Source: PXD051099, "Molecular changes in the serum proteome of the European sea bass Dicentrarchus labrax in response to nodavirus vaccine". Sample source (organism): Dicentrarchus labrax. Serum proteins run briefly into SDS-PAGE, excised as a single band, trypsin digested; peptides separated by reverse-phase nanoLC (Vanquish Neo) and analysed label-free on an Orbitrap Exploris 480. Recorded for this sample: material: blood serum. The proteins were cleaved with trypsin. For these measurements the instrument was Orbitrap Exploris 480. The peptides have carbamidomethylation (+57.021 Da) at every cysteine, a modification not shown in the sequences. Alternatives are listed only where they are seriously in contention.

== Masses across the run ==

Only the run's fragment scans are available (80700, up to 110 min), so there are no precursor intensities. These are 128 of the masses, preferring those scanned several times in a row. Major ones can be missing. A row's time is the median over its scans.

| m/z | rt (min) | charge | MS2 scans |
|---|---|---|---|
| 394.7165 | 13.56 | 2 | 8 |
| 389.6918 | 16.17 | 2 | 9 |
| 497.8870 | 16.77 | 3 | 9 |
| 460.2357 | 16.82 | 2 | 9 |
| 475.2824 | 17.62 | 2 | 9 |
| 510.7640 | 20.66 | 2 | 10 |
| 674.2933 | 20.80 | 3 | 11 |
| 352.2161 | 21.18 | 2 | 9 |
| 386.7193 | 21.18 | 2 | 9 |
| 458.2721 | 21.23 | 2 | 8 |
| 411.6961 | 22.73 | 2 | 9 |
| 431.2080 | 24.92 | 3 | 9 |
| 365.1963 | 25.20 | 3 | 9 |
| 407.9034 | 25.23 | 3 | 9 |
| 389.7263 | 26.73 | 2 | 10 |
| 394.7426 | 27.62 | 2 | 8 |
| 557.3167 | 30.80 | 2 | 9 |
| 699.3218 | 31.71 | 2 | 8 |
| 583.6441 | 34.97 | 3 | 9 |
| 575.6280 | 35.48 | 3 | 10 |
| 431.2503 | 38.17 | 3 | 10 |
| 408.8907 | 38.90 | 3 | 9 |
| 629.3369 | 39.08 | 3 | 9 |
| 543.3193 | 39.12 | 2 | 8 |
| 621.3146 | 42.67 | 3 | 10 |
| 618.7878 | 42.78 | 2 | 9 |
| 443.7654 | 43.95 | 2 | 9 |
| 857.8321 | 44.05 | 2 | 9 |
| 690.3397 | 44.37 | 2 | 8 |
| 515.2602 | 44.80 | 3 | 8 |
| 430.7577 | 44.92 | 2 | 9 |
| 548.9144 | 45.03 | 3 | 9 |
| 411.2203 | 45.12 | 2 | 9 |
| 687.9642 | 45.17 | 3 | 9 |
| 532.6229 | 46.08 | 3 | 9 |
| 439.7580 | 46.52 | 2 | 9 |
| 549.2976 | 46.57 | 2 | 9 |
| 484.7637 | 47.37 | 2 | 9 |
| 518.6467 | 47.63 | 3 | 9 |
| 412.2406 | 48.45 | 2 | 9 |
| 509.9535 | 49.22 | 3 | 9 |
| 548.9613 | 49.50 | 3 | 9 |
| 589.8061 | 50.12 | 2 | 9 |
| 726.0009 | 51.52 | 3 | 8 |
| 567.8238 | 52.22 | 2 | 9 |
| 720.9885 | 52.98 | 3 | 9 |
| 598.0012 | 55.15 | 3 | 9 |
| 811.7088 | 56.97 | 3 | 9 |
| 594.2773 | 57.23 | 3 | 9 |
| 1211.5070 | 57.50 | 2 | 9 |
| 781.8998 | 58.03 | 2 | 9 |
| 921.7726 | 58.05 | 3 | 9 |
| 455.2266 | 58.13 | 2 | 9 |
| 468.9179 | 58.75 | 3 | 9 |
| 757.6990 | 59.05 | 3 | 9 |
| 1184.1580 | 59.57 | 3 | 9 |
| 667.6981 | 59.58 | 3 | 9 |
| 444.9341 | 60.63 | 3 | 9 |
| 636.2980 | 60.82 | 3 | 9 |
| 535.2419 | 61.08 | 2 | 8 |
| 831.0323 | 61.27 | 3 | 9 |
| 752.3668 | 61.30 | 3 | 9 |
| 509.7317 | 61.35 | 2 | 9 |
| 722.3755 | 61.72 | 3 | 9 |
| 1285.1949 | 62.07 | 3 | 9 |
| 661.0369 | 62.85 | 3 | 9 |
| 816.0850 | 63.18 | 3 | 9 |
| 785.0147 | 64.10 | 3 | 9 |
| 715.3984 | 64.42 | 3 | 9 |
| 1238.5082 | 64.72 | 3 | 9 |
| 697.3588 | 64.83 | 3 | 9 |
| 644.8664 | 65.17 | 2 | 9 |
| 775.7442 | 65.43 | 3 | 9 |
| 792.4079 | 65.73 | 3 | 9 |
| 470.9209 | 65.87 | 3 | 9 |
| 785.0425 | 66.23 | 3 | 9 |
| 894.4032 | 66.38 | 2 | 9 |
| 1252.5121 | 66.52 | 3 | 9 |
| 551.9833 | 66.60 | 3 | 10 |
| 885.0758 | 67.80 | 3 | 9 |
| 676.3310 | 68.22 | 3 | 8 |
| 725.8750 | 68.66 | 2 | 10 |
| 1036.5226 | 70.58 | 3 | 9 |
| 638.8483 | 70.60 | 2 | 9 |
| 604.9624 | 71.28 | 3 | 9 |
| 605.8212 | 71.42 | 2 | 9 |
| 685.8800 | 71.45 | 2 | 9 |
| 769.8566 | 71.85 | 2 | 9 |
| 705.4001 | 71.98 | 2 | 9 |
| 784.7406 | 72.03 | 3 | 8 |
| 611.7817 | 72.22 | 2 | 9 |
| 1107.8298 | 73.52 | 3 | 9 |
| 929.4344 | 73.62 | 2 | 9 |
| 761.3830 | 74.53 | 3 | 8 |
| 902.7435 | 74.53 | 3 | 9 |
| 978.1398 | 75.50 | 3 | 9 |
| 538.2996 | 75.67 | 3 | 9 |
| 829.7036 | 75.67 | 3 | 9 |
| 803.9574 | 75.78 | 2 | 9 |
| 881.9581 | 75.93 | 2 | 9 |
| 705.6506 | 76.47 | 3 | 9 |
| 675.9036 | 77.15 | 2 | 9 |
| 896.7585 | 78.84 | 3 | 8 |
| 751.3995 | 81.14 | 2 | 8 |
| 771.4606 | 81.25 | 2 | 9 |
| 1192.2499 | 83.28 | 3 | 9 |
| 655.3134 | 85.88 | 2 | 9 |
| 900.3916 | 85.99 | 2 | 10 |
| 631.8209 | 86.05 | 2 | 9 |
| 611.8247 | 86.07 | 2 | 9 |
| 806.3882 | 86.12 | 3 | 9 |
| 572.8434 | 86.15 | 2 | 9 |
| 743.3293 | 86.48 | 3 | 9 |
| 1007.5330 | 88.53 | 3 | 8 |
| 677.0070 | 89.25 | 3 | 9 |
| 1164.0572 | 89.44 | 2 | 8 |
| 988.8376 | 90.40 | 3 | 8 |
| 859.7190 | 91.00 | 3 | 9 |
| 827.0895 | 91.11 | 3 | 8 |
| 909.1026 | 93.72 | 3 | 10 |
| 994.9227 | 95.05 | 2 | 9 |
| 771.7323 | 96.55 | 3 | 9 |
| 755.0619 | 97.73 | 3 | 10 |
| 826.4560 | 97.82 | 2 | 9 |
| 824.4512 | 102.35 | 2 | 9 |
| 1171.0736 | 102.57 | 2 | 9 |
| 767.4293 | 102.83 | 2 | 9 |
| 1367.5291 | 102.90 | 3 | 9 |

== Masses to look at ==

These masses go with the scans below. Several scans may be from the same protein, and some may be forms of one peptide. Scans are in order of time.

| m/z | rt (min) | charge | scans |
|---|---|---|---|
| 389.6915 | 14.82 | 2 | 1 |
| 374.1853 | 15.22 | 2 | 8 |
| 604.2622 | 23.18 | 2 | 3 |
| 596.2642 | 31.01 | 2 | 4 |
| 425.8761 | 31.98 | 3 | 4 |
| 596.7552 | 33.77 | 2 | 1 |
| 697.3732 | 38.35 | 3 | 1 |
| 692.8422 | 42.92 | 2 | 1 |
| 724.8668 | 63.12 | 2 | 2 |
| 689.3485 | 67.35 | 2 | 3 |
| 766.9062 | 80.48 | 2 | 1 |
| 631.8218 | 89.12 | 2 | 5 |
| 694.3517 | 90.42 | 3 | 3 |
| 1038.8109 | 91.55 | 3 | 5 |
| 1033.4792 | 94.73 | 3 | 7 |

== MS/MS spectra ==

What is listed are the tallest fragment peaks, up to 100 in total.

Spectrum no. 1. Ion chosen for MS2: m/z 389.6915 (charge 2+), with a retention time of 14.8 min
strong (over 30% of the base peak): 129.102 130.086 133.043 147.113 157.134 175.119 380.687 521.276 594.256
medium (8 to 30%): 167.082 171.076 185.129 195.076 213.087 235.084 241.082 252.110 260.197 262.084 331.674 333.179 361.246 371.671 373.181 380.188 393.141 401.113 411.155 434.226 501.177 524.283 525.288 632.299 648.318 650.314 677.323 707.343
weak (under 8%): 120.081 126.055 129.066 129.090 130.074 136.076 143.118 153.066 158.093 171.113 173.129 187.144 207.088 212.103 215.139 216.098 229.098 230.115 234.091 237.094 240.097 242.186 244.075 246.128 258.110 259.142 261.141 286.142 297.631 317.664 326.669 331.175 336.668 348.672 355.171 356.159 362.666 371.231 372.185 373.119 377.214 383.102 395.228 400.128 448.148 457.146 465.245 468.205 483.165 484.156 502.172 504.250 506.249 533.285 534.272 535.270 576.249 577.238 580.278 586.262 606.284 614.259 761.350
Marked peaks:
- y1-H2O, 129.102
- y1-NH3, 130.086
- immonium C(cam), 133.043
- y1, 147.113
- a2, 157.134
- b2, 185.129
- y5^2, 297.631
- y3, 333.179
- precursor-H2O^2, 380.687
- y4, 434.226
- CTGE internal, 448.148
- y5-H2O, 576.249
- y5-NH3, 577.238
- y5, 594.256
- b6-H2O, 614.259
- y6, 707.343
Possible sequences:
1) ALCTGEK (favoured)
Source protein: Peptidyl-prolyl cis-trans isomerase (ppiaa, A0A8P4GLS2), if the peptide is right

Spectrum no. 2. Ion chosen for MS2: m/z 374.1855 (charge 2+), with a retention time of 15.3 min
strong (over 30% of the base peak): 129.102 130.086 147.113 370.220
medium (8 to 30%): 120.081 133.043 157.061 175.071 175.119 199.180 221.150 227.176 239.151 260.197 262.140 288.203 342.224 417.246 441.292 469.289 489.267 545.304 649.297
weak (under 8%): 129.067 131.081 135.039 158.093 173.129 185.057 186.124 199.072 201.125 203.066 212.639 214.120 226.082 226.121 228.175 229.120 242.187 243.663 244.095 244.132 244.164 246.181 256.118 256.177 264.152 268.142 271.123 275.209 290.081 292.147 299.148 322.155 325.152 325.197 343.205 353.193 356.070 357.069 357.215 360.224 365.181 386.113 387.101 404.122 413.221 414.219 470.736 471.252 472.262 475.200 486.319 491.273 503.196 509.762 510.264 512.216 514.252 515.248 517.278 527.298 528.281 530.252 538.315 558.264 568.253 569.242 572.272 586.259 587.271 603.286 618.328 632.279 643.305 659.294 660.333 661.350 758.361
Marked peaks: no assignments
Possible sequences: unknown

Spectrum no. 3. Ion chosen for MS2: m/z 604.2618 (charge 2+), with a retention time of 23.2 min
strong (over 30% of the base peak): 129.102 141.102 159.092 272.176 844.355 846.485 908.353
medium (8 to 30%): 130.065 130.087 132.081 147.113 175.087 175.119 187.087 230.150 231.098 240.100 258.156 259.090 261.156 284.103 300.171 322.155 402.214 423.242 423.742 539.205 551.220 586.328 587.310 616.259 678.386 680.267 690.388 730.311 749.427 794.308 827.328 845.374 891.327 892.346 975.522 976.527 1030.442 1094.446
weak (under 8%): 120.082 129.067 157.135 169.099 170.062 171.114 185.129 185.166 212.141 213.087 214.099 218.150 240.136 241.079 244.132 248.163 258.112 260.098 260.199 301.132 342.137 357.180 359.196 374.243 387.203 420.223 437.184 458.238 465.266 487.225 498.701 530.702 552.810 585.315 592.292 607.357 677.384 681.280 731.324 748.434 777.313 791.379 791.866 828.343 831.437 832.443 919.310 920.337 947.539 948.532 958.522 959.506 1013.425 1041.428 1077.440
Marked peaks:
- immonium W, 159.092
- y1, 175.119
- y2-CH4SO, 258.156
- a2, 272.176
- b2, 300.171
- y2, 322.155
- y3, 437.184
- y4-CH4SO, 487.225
- y8-NH3^2, 539.205
- y4, 551.220
- y5, 680.267
- y6-CH4SO, 730.311
- y6, 794.308
- y7-CH4SO, 844.355
- y7-NH3, 891.327
- y7, 908.353
- y8-CH4SO, 1030.442
- y8, 1094.446
Possible sequences:
1) IWNNENDM[+15.9949]R (secure)
Source protein: Lipocalin (LIPO, E6ZIH5)

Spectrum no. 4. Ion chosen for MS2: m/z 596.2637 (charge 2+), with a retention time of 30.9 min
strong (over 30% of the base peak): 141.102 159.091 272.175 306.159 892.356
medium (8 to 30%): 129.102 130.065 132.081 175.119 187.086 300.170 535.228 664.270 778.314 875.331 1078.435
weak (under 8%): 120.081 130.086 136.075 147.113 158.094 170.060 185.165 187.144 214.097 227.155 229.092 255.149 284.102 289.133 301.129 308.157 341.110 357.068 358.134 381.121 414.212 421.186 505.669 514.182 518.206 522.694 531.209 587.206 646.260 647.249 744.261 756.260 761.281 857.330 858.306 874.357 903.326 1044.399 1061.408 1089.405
Compared with scan 3, the neutral mass is about 16.00 Da lighter. Shared peaks include that scan's b2 and y1. Shifted by that mass: that scan's y2 to 306.159, y3 to 421.186, y4 to 535.228, y5 to 664.270, y6 to 778.314.
Marked peaks:
- y1-NH3, 158.094
- immonium W, 159.091
- y1, 175.119
- NN internal, 229.092
- a2, 272.175
- y2-NH3, 289.133
- b2, 300.170
- WN internal, 301.129
- y2, 306.159
- NNE internal, 358.134
- b3, 414.212
- y3, 421.186
- y4-NH3, 518.206
- y8-NH3^2, 531.209
- y4, 535.228
- y5-H2O, 646.260
- y5-NH3, 647.249
- y5, 664.270
- y6-NH3, 761.281
- y6, 778.314
- y7-NH3, 875.331
- y7, 892.356
- y8-NH3, 1061.408
- y8, 1078.435
Possible sequences:
1) IWNNENDMR (secure)
Source protein: Lipocalin (LIPO, E6ZIH5)

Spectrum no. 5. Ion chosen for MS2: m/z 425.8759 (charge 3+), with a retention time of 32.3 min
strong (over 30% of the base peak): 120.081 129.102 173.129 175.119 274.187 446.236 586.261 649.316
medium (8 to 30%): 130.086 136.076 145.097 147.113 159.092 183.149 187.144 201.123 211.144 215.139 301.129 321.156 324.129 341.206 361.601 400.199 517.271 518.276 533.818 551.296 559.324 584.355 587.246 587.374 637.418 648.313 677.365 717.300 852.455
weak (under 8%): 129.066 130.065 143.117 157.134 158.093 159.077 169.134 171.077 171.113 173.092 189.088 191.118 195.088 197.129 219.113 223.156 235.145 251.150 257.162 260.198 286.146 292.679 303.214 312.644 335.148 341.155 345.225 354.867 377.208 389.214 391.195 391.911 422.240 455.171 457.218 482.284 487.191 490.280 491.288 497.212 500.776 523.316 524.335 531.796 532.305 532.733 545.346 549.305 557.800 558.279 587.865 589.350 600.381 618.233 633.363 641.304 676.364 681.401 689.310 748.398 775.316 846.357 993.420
Marked peaks: no assignments
Possible sequences: unknown

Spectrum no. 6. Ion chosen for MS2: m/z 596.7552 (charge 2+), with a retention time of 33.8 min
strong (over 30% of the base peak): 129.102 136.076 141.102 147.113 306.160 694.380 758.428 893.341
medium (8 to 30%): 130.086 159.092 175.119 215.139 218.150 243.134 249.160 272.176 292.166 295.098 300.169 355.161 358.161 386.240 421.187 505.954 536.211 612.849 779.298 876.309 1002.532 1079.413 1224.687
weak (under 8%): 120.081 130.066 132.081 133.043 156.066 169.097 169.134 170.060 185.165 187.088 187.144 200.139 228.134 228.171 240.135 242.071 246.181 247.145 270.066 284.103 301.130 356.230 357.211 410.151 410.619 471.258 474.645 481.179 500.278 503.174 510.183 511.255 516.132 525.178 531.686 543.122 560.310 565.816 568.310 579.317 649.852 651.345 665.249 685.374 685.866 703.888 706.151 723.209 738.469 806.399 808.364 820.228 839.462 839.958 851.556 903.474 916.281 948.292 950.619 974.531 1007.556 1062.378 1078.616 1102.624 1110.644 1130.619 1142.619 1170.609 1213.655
Against scan 4, the neutral mass is about 0.98 Da heavier. Recurring here: scan 4's b2, y1, y2 and y3. Moved by the same mass: that scan's y4 to 536.211, y5 to 665.249, y6 to 779.298, y7 to 893.341, y8 to 1079.413.
Marked peaks:
- immonium W, 159.092
- y1, 175.119
- a2, 272.176
- b2, 300.169
- y2, 306.160
- y3, 421.187
- y4, 536.211
- y5, 665.249
- y6, 779.298
- y7-NH3, 876.309
- y7, 893.341
- y8-NH3, 1062.378
- y8, 1079.413
Possible sequences:
1) IWNNEN[+0.9840]DMR (secure)
Source protein: Lipocalin (LIPO, E6ZIH5)

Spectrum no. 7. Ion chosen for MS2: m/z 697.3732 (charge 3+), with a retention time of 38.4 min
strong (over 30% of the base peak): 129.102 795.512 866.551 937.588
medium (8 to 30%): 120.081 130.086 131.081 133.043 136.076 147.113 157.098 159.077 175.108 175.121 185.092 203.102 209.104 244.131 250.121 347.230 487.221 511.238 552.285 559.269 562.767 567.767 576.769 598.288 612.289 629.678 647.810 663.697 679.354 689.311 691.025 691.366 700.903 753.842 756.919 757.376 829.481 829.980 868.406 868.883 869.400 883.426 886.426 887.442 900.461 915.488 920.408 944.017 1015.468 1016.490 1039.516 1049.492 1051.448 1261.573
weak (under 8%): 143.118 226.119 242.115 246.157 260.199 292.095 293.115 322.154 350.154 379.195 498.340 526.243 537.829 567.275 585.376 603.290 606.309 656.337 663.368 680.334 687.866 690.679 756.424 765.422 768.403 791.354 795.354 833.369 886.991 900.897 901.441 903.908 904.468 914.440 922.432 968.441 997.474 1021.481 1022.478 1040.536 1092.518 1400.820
Marked peaks: no assignments
Possible sequences: unassigned

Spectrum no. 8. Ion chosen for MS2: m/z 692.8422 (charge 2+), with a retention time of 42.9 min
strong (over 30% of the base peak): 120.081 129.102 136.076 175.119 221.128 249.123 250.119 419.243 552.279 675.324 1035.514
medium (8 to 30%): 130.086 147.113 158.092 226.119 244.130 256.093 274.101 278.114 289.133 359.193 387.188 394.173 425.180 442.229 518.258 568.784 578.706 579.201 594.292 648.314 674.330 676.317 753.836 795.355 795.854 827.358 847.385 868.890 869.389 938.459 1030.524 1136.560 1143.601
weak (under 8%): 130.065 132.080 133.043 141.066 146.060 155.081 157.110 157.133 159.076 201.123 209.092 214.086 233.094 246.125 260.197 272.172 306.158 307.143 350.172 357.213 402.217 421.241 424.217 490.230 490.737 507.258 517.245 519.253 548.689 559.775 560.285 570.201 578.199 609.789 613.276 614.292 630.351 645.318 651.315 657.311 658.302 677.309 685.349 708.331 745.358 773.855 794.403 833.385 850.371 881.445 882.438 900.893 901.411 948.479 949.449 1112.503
Marked peaks:
- immonium F, 120.081
- y1-H2O, 129.102
- y1-NH3, 130.086
- immonium C(cam), 133.043
- y1, 147.113
- a2, 221.128
- b2, 249.123
- y2-H2O, 289.133
- y2, 307.143
- b3, 350.172
- y3, 394.173
- PGSTV internal, 442.229
- y4-NH3, 490.230
- y4, 507.258
- y10^2, 518.258
- y11-H2O^2, 559.775
- y11^2, 568.784
- y5, 594.292
- y7, 794.403
- y8, 881.445
- y9, 938.459
- y10, 1035.514
- y11, 1136.560
Possible sequences:
1) TFTPGSTVSISCK (secure)
Source protein: Ig-like domain-containing protein (A0A8P4GJW3)

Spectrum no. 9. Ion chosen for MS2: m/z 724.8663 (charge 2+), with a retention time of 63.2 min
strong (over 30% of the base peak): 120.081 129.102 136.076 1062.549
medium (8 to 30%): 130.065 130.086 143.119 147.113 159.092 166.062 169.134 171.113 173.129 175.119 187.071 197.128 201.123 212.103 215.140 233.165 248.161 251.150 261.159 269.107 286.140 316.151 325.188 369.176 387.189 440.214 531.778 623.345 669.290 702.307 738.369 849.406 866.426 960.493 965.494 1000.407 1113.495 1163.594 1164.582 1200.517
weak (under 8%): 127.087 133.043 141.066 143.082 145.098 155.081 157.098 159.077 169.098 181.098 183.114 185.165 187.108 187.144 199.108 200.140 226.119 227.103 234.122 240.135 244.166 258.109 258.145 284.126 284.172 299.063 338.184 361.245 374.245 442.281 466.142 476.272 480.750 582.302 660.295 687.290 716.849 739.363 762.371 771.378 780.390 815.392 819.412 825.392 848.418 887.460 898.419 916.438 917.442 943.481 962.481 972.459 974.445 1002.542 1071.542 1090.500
Marked peaks:
- immonium F, 120.081
- y1-H2O, 129.102
- y1-NH3, 130.086
- y1, 147.113
- a2, 159.077
- b2, 187.071
- y2, 248.161
- a3, 258.145
- b3, 286.140
- DVT internal, 316.151
- PVQ internal, 325.188
- y3, 361.245
- b4-H2O, 369.176
- b4, 387.189
- PVQD internal, 440.214
- y4, 476.272
- y9^2, 531.778
- y10^2, 582.302
- y5, 623.345
- PVQDFD internal, 702.307
- y6, 738.369
- y7-H2O, 848.418
- y7-NH3, 849.406
- y7, 866.426
- y8, 965.494
- y9, 1062.549
- y10, 1163.594
Possible sequences:
1) ADVTPVQDFDLTK (secure)
Source protein: Lipocalin (LIPO, E6ZIH5)

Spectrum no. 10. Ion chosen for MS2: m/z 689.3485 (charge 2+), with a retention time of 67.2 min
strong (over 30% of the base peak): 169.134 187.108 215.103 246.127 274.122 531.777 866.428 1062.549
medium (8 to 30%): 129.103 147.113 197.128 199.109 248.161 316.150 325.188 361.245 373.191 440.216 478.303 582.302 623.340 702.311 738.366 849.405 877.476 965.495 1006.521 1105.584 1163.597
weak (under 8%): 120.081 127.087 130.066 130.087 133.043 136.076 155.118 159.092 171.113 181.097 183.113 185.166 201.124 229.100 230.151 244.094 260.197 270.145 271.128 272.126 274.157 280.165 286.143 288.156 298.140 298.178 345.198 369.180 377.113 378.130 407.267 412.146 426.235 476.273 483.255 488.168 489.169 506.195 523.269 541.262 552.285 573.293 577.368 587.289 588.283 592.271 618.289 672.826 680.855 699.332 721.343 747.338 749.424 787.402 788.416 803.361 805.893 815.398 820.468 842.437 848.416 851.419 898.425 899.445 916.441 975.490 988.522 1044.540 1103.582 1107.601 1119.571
Relative to scan 9, this peptide measures about 71.04 Da lighter. Recurring here: scan 9's y5, y6, y7, y8, y9, y9^2, y10 and y10^2. Shifted by that mass: that scan's b3 to 215.103 (b2 here), b4 to 316.150 (b3 here).
Marked peaks:
- immonium F, 120.081
- y1-H2O, 129.103
- y1-NH3, 130.087
- y1, 147.113
- PV-CO internal, 169.134
- TP-CO internal, 171.113
- TP-H2O internal, 181.097
- VT-H2O internal, 183.113
- a2, 187.108
- PV internal, 197.128
- TP internal, 199.109
- VT internal, 201.124
- b2, 215.103
- y2-H2O, 230.151
- QD internal, 244.094
- y2, 248.161
- VTP-H2O internal, 280.165
- a3, 288.156
- b3-H2O, 298.140
- VTP internal, 298.178
- b3, 316.150
- PVQ internal, 325.188
- y3, 361.245
- DFD internal, 378.130
- TPVQ internal, 426.235
- PVQD internal, 440.216
- y4, 476.273
- y8^2, 483.255
- y9-NH3^2, 523.269
- y9^2, 531.777
- y10-H2O^2, 573.293
- y10^2, 582.302
- y5, 623.340
- PVQDFD internal, 702.311
- y6-NH3, 721.343
- y6, 738.366
- y7-H2O, 848.416
- y7-NH3, 849.405
- y7, 866.428
- y8, 965.495
- y9-H2O, 1044.540
- y9, 1062.549
- y10, 1163.597
Possible sequences:
1) DVTPVQDFDLTK (secure)
Source protein: Lipocalin (LIPO, E6ZIH5)

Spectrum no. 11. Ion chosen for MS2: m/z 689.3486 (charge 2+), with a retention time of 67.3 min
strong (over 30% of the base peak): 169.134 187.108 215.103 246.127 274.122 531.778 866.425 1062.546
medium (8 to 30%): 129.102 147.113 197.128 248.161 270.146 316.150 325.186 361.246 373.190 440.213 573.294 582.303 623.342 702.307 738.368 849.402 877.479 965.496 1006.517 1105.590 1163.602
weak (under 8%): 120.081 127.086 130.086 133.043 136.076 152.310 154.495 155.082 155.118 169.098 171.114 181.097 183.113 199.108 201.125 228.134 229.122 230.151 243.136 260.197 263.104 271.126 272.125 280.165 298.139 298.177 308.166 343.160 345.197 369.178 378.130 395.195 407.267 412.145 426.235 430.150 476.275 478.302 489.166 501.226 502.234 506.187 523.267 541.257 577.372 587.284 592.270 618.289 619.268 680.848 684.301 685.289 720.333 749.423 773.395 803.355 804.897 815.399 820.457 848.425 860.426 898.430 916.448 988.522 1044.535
Same precursor as scan 10 and at about the same time. Shared peaks include that scan's y5, y6, y7, y8, y9, y9^2, y10 and y10^2.
Marked peaks:
- immonium F, 120.081
- y1-H2O, 129.102
- y1-NH3, 130.086
- y1, 147.113
- PV-CO internal, 169.134
- TP-CO internal, 171.114
- TP-H2O internal, 181.097
- VT-H2O internal, 183.113
- a2, 187.108
- PV internal, 197.128
- TP internal, 199.108
- VT internal, 201.125
- b2, 215.103
- VQ internal, 228.134
- y2-H2O, 230.151
- y2, 248.161
- DF internal, 263.104
- VTP-H2O internal, 280.165
- b3-H2O, 298.139
- VTP internal, 298.177
- b3, 316.150
- PVQ internal, 325.186
- VQD internal, 343.160
- y3, 361.246
- DFD internal, 378.130
- b4-H2O, 395.195
- TPVQ internal, 426.235
- PVQD internal, 440.213
- y4, 476.275
- QDFD internal, 506.187
- y9-NH3^2, 523.267
- y9^2, 531.778
- y10-H2O^2, 573.294
- y10^2, 582.303
- PVQDF internal, 587.284
- y5, 623.342
- PVQDFD internal, 702.307
- y6, 738.368
- y7-H2O, 848.425
- y7-NH3, 849.402
- y7, 866.425
- y8, 965.496
- y9-H2O, 1044.535
- y9, 1062.546
- y10, 1163.602
Possible sequences:
1) DVTPVQDFDLTK (secure)
Source protein: Lipocalin (LIPO, E6ZIH5)

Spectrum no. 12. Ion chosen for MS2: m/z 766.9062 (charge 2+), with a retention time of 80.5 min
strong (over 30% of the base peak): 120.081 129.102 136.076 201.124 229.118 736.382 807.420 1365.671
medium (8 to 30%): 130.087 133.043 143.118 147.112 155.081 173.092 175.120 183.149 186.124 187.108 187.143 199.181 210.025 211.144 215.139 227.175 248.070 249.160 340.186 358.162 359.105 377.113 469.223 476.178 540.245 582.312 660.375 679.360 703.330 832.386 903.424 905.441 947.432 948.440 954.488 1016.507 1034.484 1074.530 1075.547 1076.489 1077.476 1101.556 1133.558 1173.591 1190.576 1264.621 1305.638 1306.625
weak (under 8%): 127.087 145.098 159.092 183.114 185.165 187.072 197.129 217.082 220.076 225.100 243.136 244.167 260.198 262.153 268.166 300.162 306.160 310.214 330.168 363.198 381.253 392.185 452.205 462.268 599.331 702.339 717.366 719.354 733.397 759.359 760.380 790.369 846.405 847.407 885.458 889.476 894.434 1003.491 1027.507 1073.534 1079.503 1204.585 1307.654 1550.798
Marked peaks: no assignments
Possible sequences: unidentified

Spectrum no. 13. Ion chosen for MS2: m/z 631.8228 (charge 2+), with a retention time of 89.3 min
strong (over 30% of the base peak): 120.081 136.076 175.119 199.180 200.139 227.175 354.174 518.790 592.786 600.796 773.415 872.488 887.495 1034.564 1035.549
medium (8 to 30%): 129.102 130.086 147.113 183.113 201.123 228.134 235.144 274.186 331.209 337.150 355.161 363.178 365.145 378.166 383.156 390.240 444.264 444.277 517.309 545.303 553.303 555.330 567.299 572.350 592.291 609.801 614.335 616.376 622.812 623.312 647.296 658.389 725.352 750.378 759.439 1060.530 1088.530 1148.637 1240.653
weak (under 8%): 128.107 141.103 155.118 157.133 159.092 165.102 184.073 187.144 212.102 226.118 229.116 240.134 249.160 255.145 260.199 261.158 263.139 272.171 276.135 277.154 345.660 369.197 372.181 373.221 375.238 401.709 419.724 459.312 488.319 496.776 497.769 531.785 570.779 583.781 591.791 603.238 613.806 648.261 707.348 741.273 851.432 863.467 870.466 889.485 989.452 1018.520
Marked peaks: no assignments
Possible sequences: not identified
A peptide near this m/z would explain some peaks: ILYVDLTATPR [z=2] - y1 175.119, b2 227.175, y2 272.171, y3 373.221, b3 390.240, y5 545.303, y6 658.389, y7 773.415, y8 872.488, y9 1035.549, y10 1148.637

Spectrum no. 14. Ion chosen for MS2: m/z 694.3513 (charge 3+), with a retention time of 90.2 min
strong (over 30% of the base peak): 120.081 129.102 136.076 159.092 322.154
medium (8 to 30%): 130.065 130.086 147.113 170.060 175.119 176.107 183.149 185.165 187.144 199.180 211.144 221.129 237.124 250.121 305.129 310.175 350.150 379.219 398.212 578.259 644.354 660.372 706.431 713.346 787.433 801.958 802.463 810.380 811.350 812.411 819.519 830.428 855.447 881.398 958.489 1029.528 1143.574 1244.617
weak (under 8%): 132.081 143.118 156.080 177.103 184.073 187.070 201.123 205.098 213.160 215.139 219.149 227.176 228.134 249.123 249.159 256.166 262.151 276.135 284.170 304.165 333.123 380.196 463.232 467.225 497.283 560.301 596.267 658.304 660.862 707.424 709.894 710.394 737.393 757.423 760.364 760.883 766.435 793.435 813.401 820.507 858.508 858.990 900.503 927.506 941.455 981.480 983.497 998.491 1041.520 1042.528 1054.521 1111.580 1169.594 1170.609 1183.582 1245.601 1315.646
Marked peaks:
- immonium F, 120.081
- y1-H2O, 129.102
- y1-NH3, 130.086
- immonium Y, 136.076
- y1, 147.113
- immonium W, 159.092
- GFA internal, 276.135
- y2, 284.170
- VGF internal, 304.165
- a2, 322.154
- b2, 350.150
- y3, 398.212
- b3, 463.232
- y4, 497.283
- y5, 644.354
- y13^2, 760.364
- y6-NH3, 813.401
- y6, 830.428
- y7-NH3, 941.455
- y7, 958.489
- y8, 1029.528
- y9, 1143.574
- y10, 1244.617
- y11, 1315.646
Possible sequences:
1) WYIVGFATNAQWFVNHK (secure)
Source protein: Lipocalin (LIPO, E6ZIH5)

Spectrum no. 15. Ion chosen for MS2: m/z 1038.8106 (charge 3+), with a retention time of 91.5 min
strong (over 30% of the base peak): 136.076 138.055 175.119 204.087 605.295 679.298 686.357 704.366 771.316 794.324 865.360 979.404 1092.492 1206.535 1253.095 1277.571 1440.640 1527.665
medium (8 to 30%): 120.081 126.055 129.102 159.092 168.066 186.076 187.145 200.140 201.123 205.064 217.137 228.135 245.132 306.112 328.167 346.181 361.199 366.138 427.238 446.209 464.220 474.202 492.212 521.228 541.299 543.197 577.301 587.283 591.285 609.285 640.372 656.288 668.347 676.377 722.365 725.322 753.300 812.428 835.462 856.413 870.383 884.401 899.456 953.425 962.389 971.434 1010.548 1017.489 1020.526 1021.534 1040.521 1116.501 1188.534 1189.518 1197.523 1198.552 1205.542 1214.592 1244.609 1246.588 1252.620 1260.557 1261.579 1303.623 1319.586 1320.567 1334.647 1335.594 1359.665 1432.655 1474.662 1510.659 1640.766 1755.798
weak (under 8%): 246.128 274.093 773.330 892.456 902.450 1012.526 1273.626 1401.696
Marked peaks:
- immonium Y, 136.076
- immonium W, 159.092
- y1, 175.119
- NL-CO internal, 200.140
- LS internal, 201.123
- b2, 205.064
- NL internal, 228.135
- b3, 306.112
- y2, 361.199
- a5, 464.220
- b5-H2O, 474.202
- b5, 492.212
- y3, 521.228
- b6-CH4SO, 541.299
- a6, 577.301
- b6-H2O, 587.283
- b6, 605.295
- y5, 679.298
- b7-H2O, 686.357
- b7, 704.366
- y6, 794.324
- y7, 865.360
- y8-NH3, 962.389
- y8, 979.404
- b10, 1017.489
- y9, 1092.492
- y10-H2O, 1188.534
- y10-NH3, 1189.518
- y22-NH3^2, 1197.523
- y10, 1206.535
- y11-NH3, 1260.557
- y11, 1277.571
- y12, 1440.640
- b15, 1474.662
- y13, 1527.665
- y14, 1640.766
Possible sequences:
1) M[+15.9949]GTSVIVPTDGGDLDLSYANLNADGTCWR (secure)
Source protein: Lipocalin (LIPO, E6ZIH5)

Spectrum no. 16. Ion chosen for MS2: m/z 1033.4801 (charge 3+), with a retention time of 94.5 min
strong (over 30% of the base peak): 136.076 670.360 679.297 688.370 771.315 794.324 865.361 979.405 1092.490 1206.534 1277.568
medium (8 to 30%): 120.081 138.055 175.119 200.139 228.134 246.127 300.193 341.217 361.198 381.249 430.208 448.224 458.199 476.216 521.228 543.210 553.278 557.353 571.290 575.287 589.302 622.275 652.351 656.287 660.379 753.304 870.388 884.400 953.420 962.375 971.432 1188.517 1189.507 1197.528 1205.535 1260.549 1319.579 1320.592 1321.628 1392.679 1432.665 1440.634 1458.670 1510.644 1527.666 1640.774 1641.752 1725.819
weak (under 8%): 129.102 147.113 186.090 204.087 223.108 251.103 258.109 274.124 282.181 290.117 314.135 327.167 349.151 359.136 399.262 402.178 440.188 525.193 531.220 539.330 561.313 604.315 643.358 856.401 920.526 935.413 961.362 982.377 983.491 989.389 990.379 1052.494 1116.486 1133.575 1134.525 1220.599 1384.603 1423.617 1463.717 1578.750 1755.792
Against scan 15, the neutral mass is about 15.99 Da lighter. The peaks in common include that scan's y6, y7, y8, y9, y10, y11, y12 and y13. Shifted by that mass: scan 15's b3 to 290.117, b5 to 476.216, b6 to 589.302, b7 to 688.370, b15 to 1458.670.
Marked peaks:
- immonium Y, 136.076
- y1, 175.119
- SY-CO internal, 223.108
- SY internal, 251.103
- SVI-H2O internal, 282.181
- b3, 290.117
- SVI internal, 300.193
- PTD internal, 314.135
- YAN internal, 349.151
- b4-H2O, 359.136
- y2, 361.198
- SVIV internal, 399.262
- a5, 448.224
- b5, 476.216
- y3, 521.228
- b6-H2O, 571.290
- b6, 589.302
- y4, 622.275
- a7, 660.379
- b7-H2O, 670.360
- y5, 679.297
- b7, 688.370
- y6, 794.324
- y7, 865.361
- y8-NH3, 962.375
- y8, 979.405
- b10-H2O, 983.491
- y9, 1092.490
- y10-H2O, 1188.517
- y10-NH3, 1189.507
- y22-NH3^2, 1197.528
- y10, 1206.534
- y11-NH3, 1260.549
- y11, 1277.568
- y12-NH3, 1423.617
- y12, 1440.634
- b15, 1458.670
- y13-NH3, 1510.644
- y13, 1527.666
- y15, 1755.792
Possible sequences:
1) MGTSVIVPTDGGDLDLSYANLNADGTCWR (secure)
Source protein: Lipocalin (LIPO, E6ZIH5)
Probably co-isolated: NLIFDAATSSQSNIYFFK [z=2] - y1 147.113, b2 228.134, b3 341.217, y4 604.315, y10 1220.599, y12 1392.679, y13 1463.717, y14 1578.750, y15 1725.819

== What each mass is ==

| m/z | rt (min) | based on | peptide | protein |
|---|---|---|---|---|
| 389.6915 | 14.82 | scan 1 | ALCTGEK (uncertain) | ppiaa, if the peptide is right |
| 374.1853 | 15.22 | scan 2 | unknown | - |
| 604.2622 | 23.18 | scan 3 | IWNNENDM[+15.9949]R | LIPO |
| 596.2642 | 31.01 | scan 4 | IWNNENDMR | LIPO |
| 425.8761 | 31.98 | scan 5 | unknown | - |
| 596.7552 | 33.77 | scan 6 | IWNNEN[+0.9840]DMR | LIPO |
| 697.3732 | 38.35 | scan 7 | unknown | - |
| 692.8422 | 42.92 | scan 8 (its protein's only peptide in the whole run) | TFTPGSTVSISCK | Ig-like domain-containing protein (A0A8P4GJW3) (rests on one peptide) |
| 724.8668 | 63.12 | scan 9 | ADVTPVQDFDLTK | LIPO |
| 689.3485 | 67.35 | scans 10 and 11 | DVTPVQDFDLTK | LIPO |
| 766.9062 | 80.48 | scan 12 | unknown | - |
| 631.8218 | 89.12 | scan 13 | unknown | - |
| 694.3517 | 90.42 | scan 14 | WYIVGFATNAQWFVNHK | LIPO |
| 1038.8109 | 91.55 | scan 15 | M[+15.9949]GTSVIVPTDGGDLDLSYANLNADGTCWR | LIPO |
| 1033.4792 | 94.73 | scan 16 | MGTSVIVPTDGGDLDLSYANLNADGTCWR | LIPO |

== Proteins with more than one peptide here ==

- Scans 3, 4, 6, 9, 10, 11, 14, 15 and 16: 5 peptides of Lipocalin (LIPO, E6ZIH5). These scans cover residues 20-32, 37-53, 58-86 and 106-114 of its 182 residues.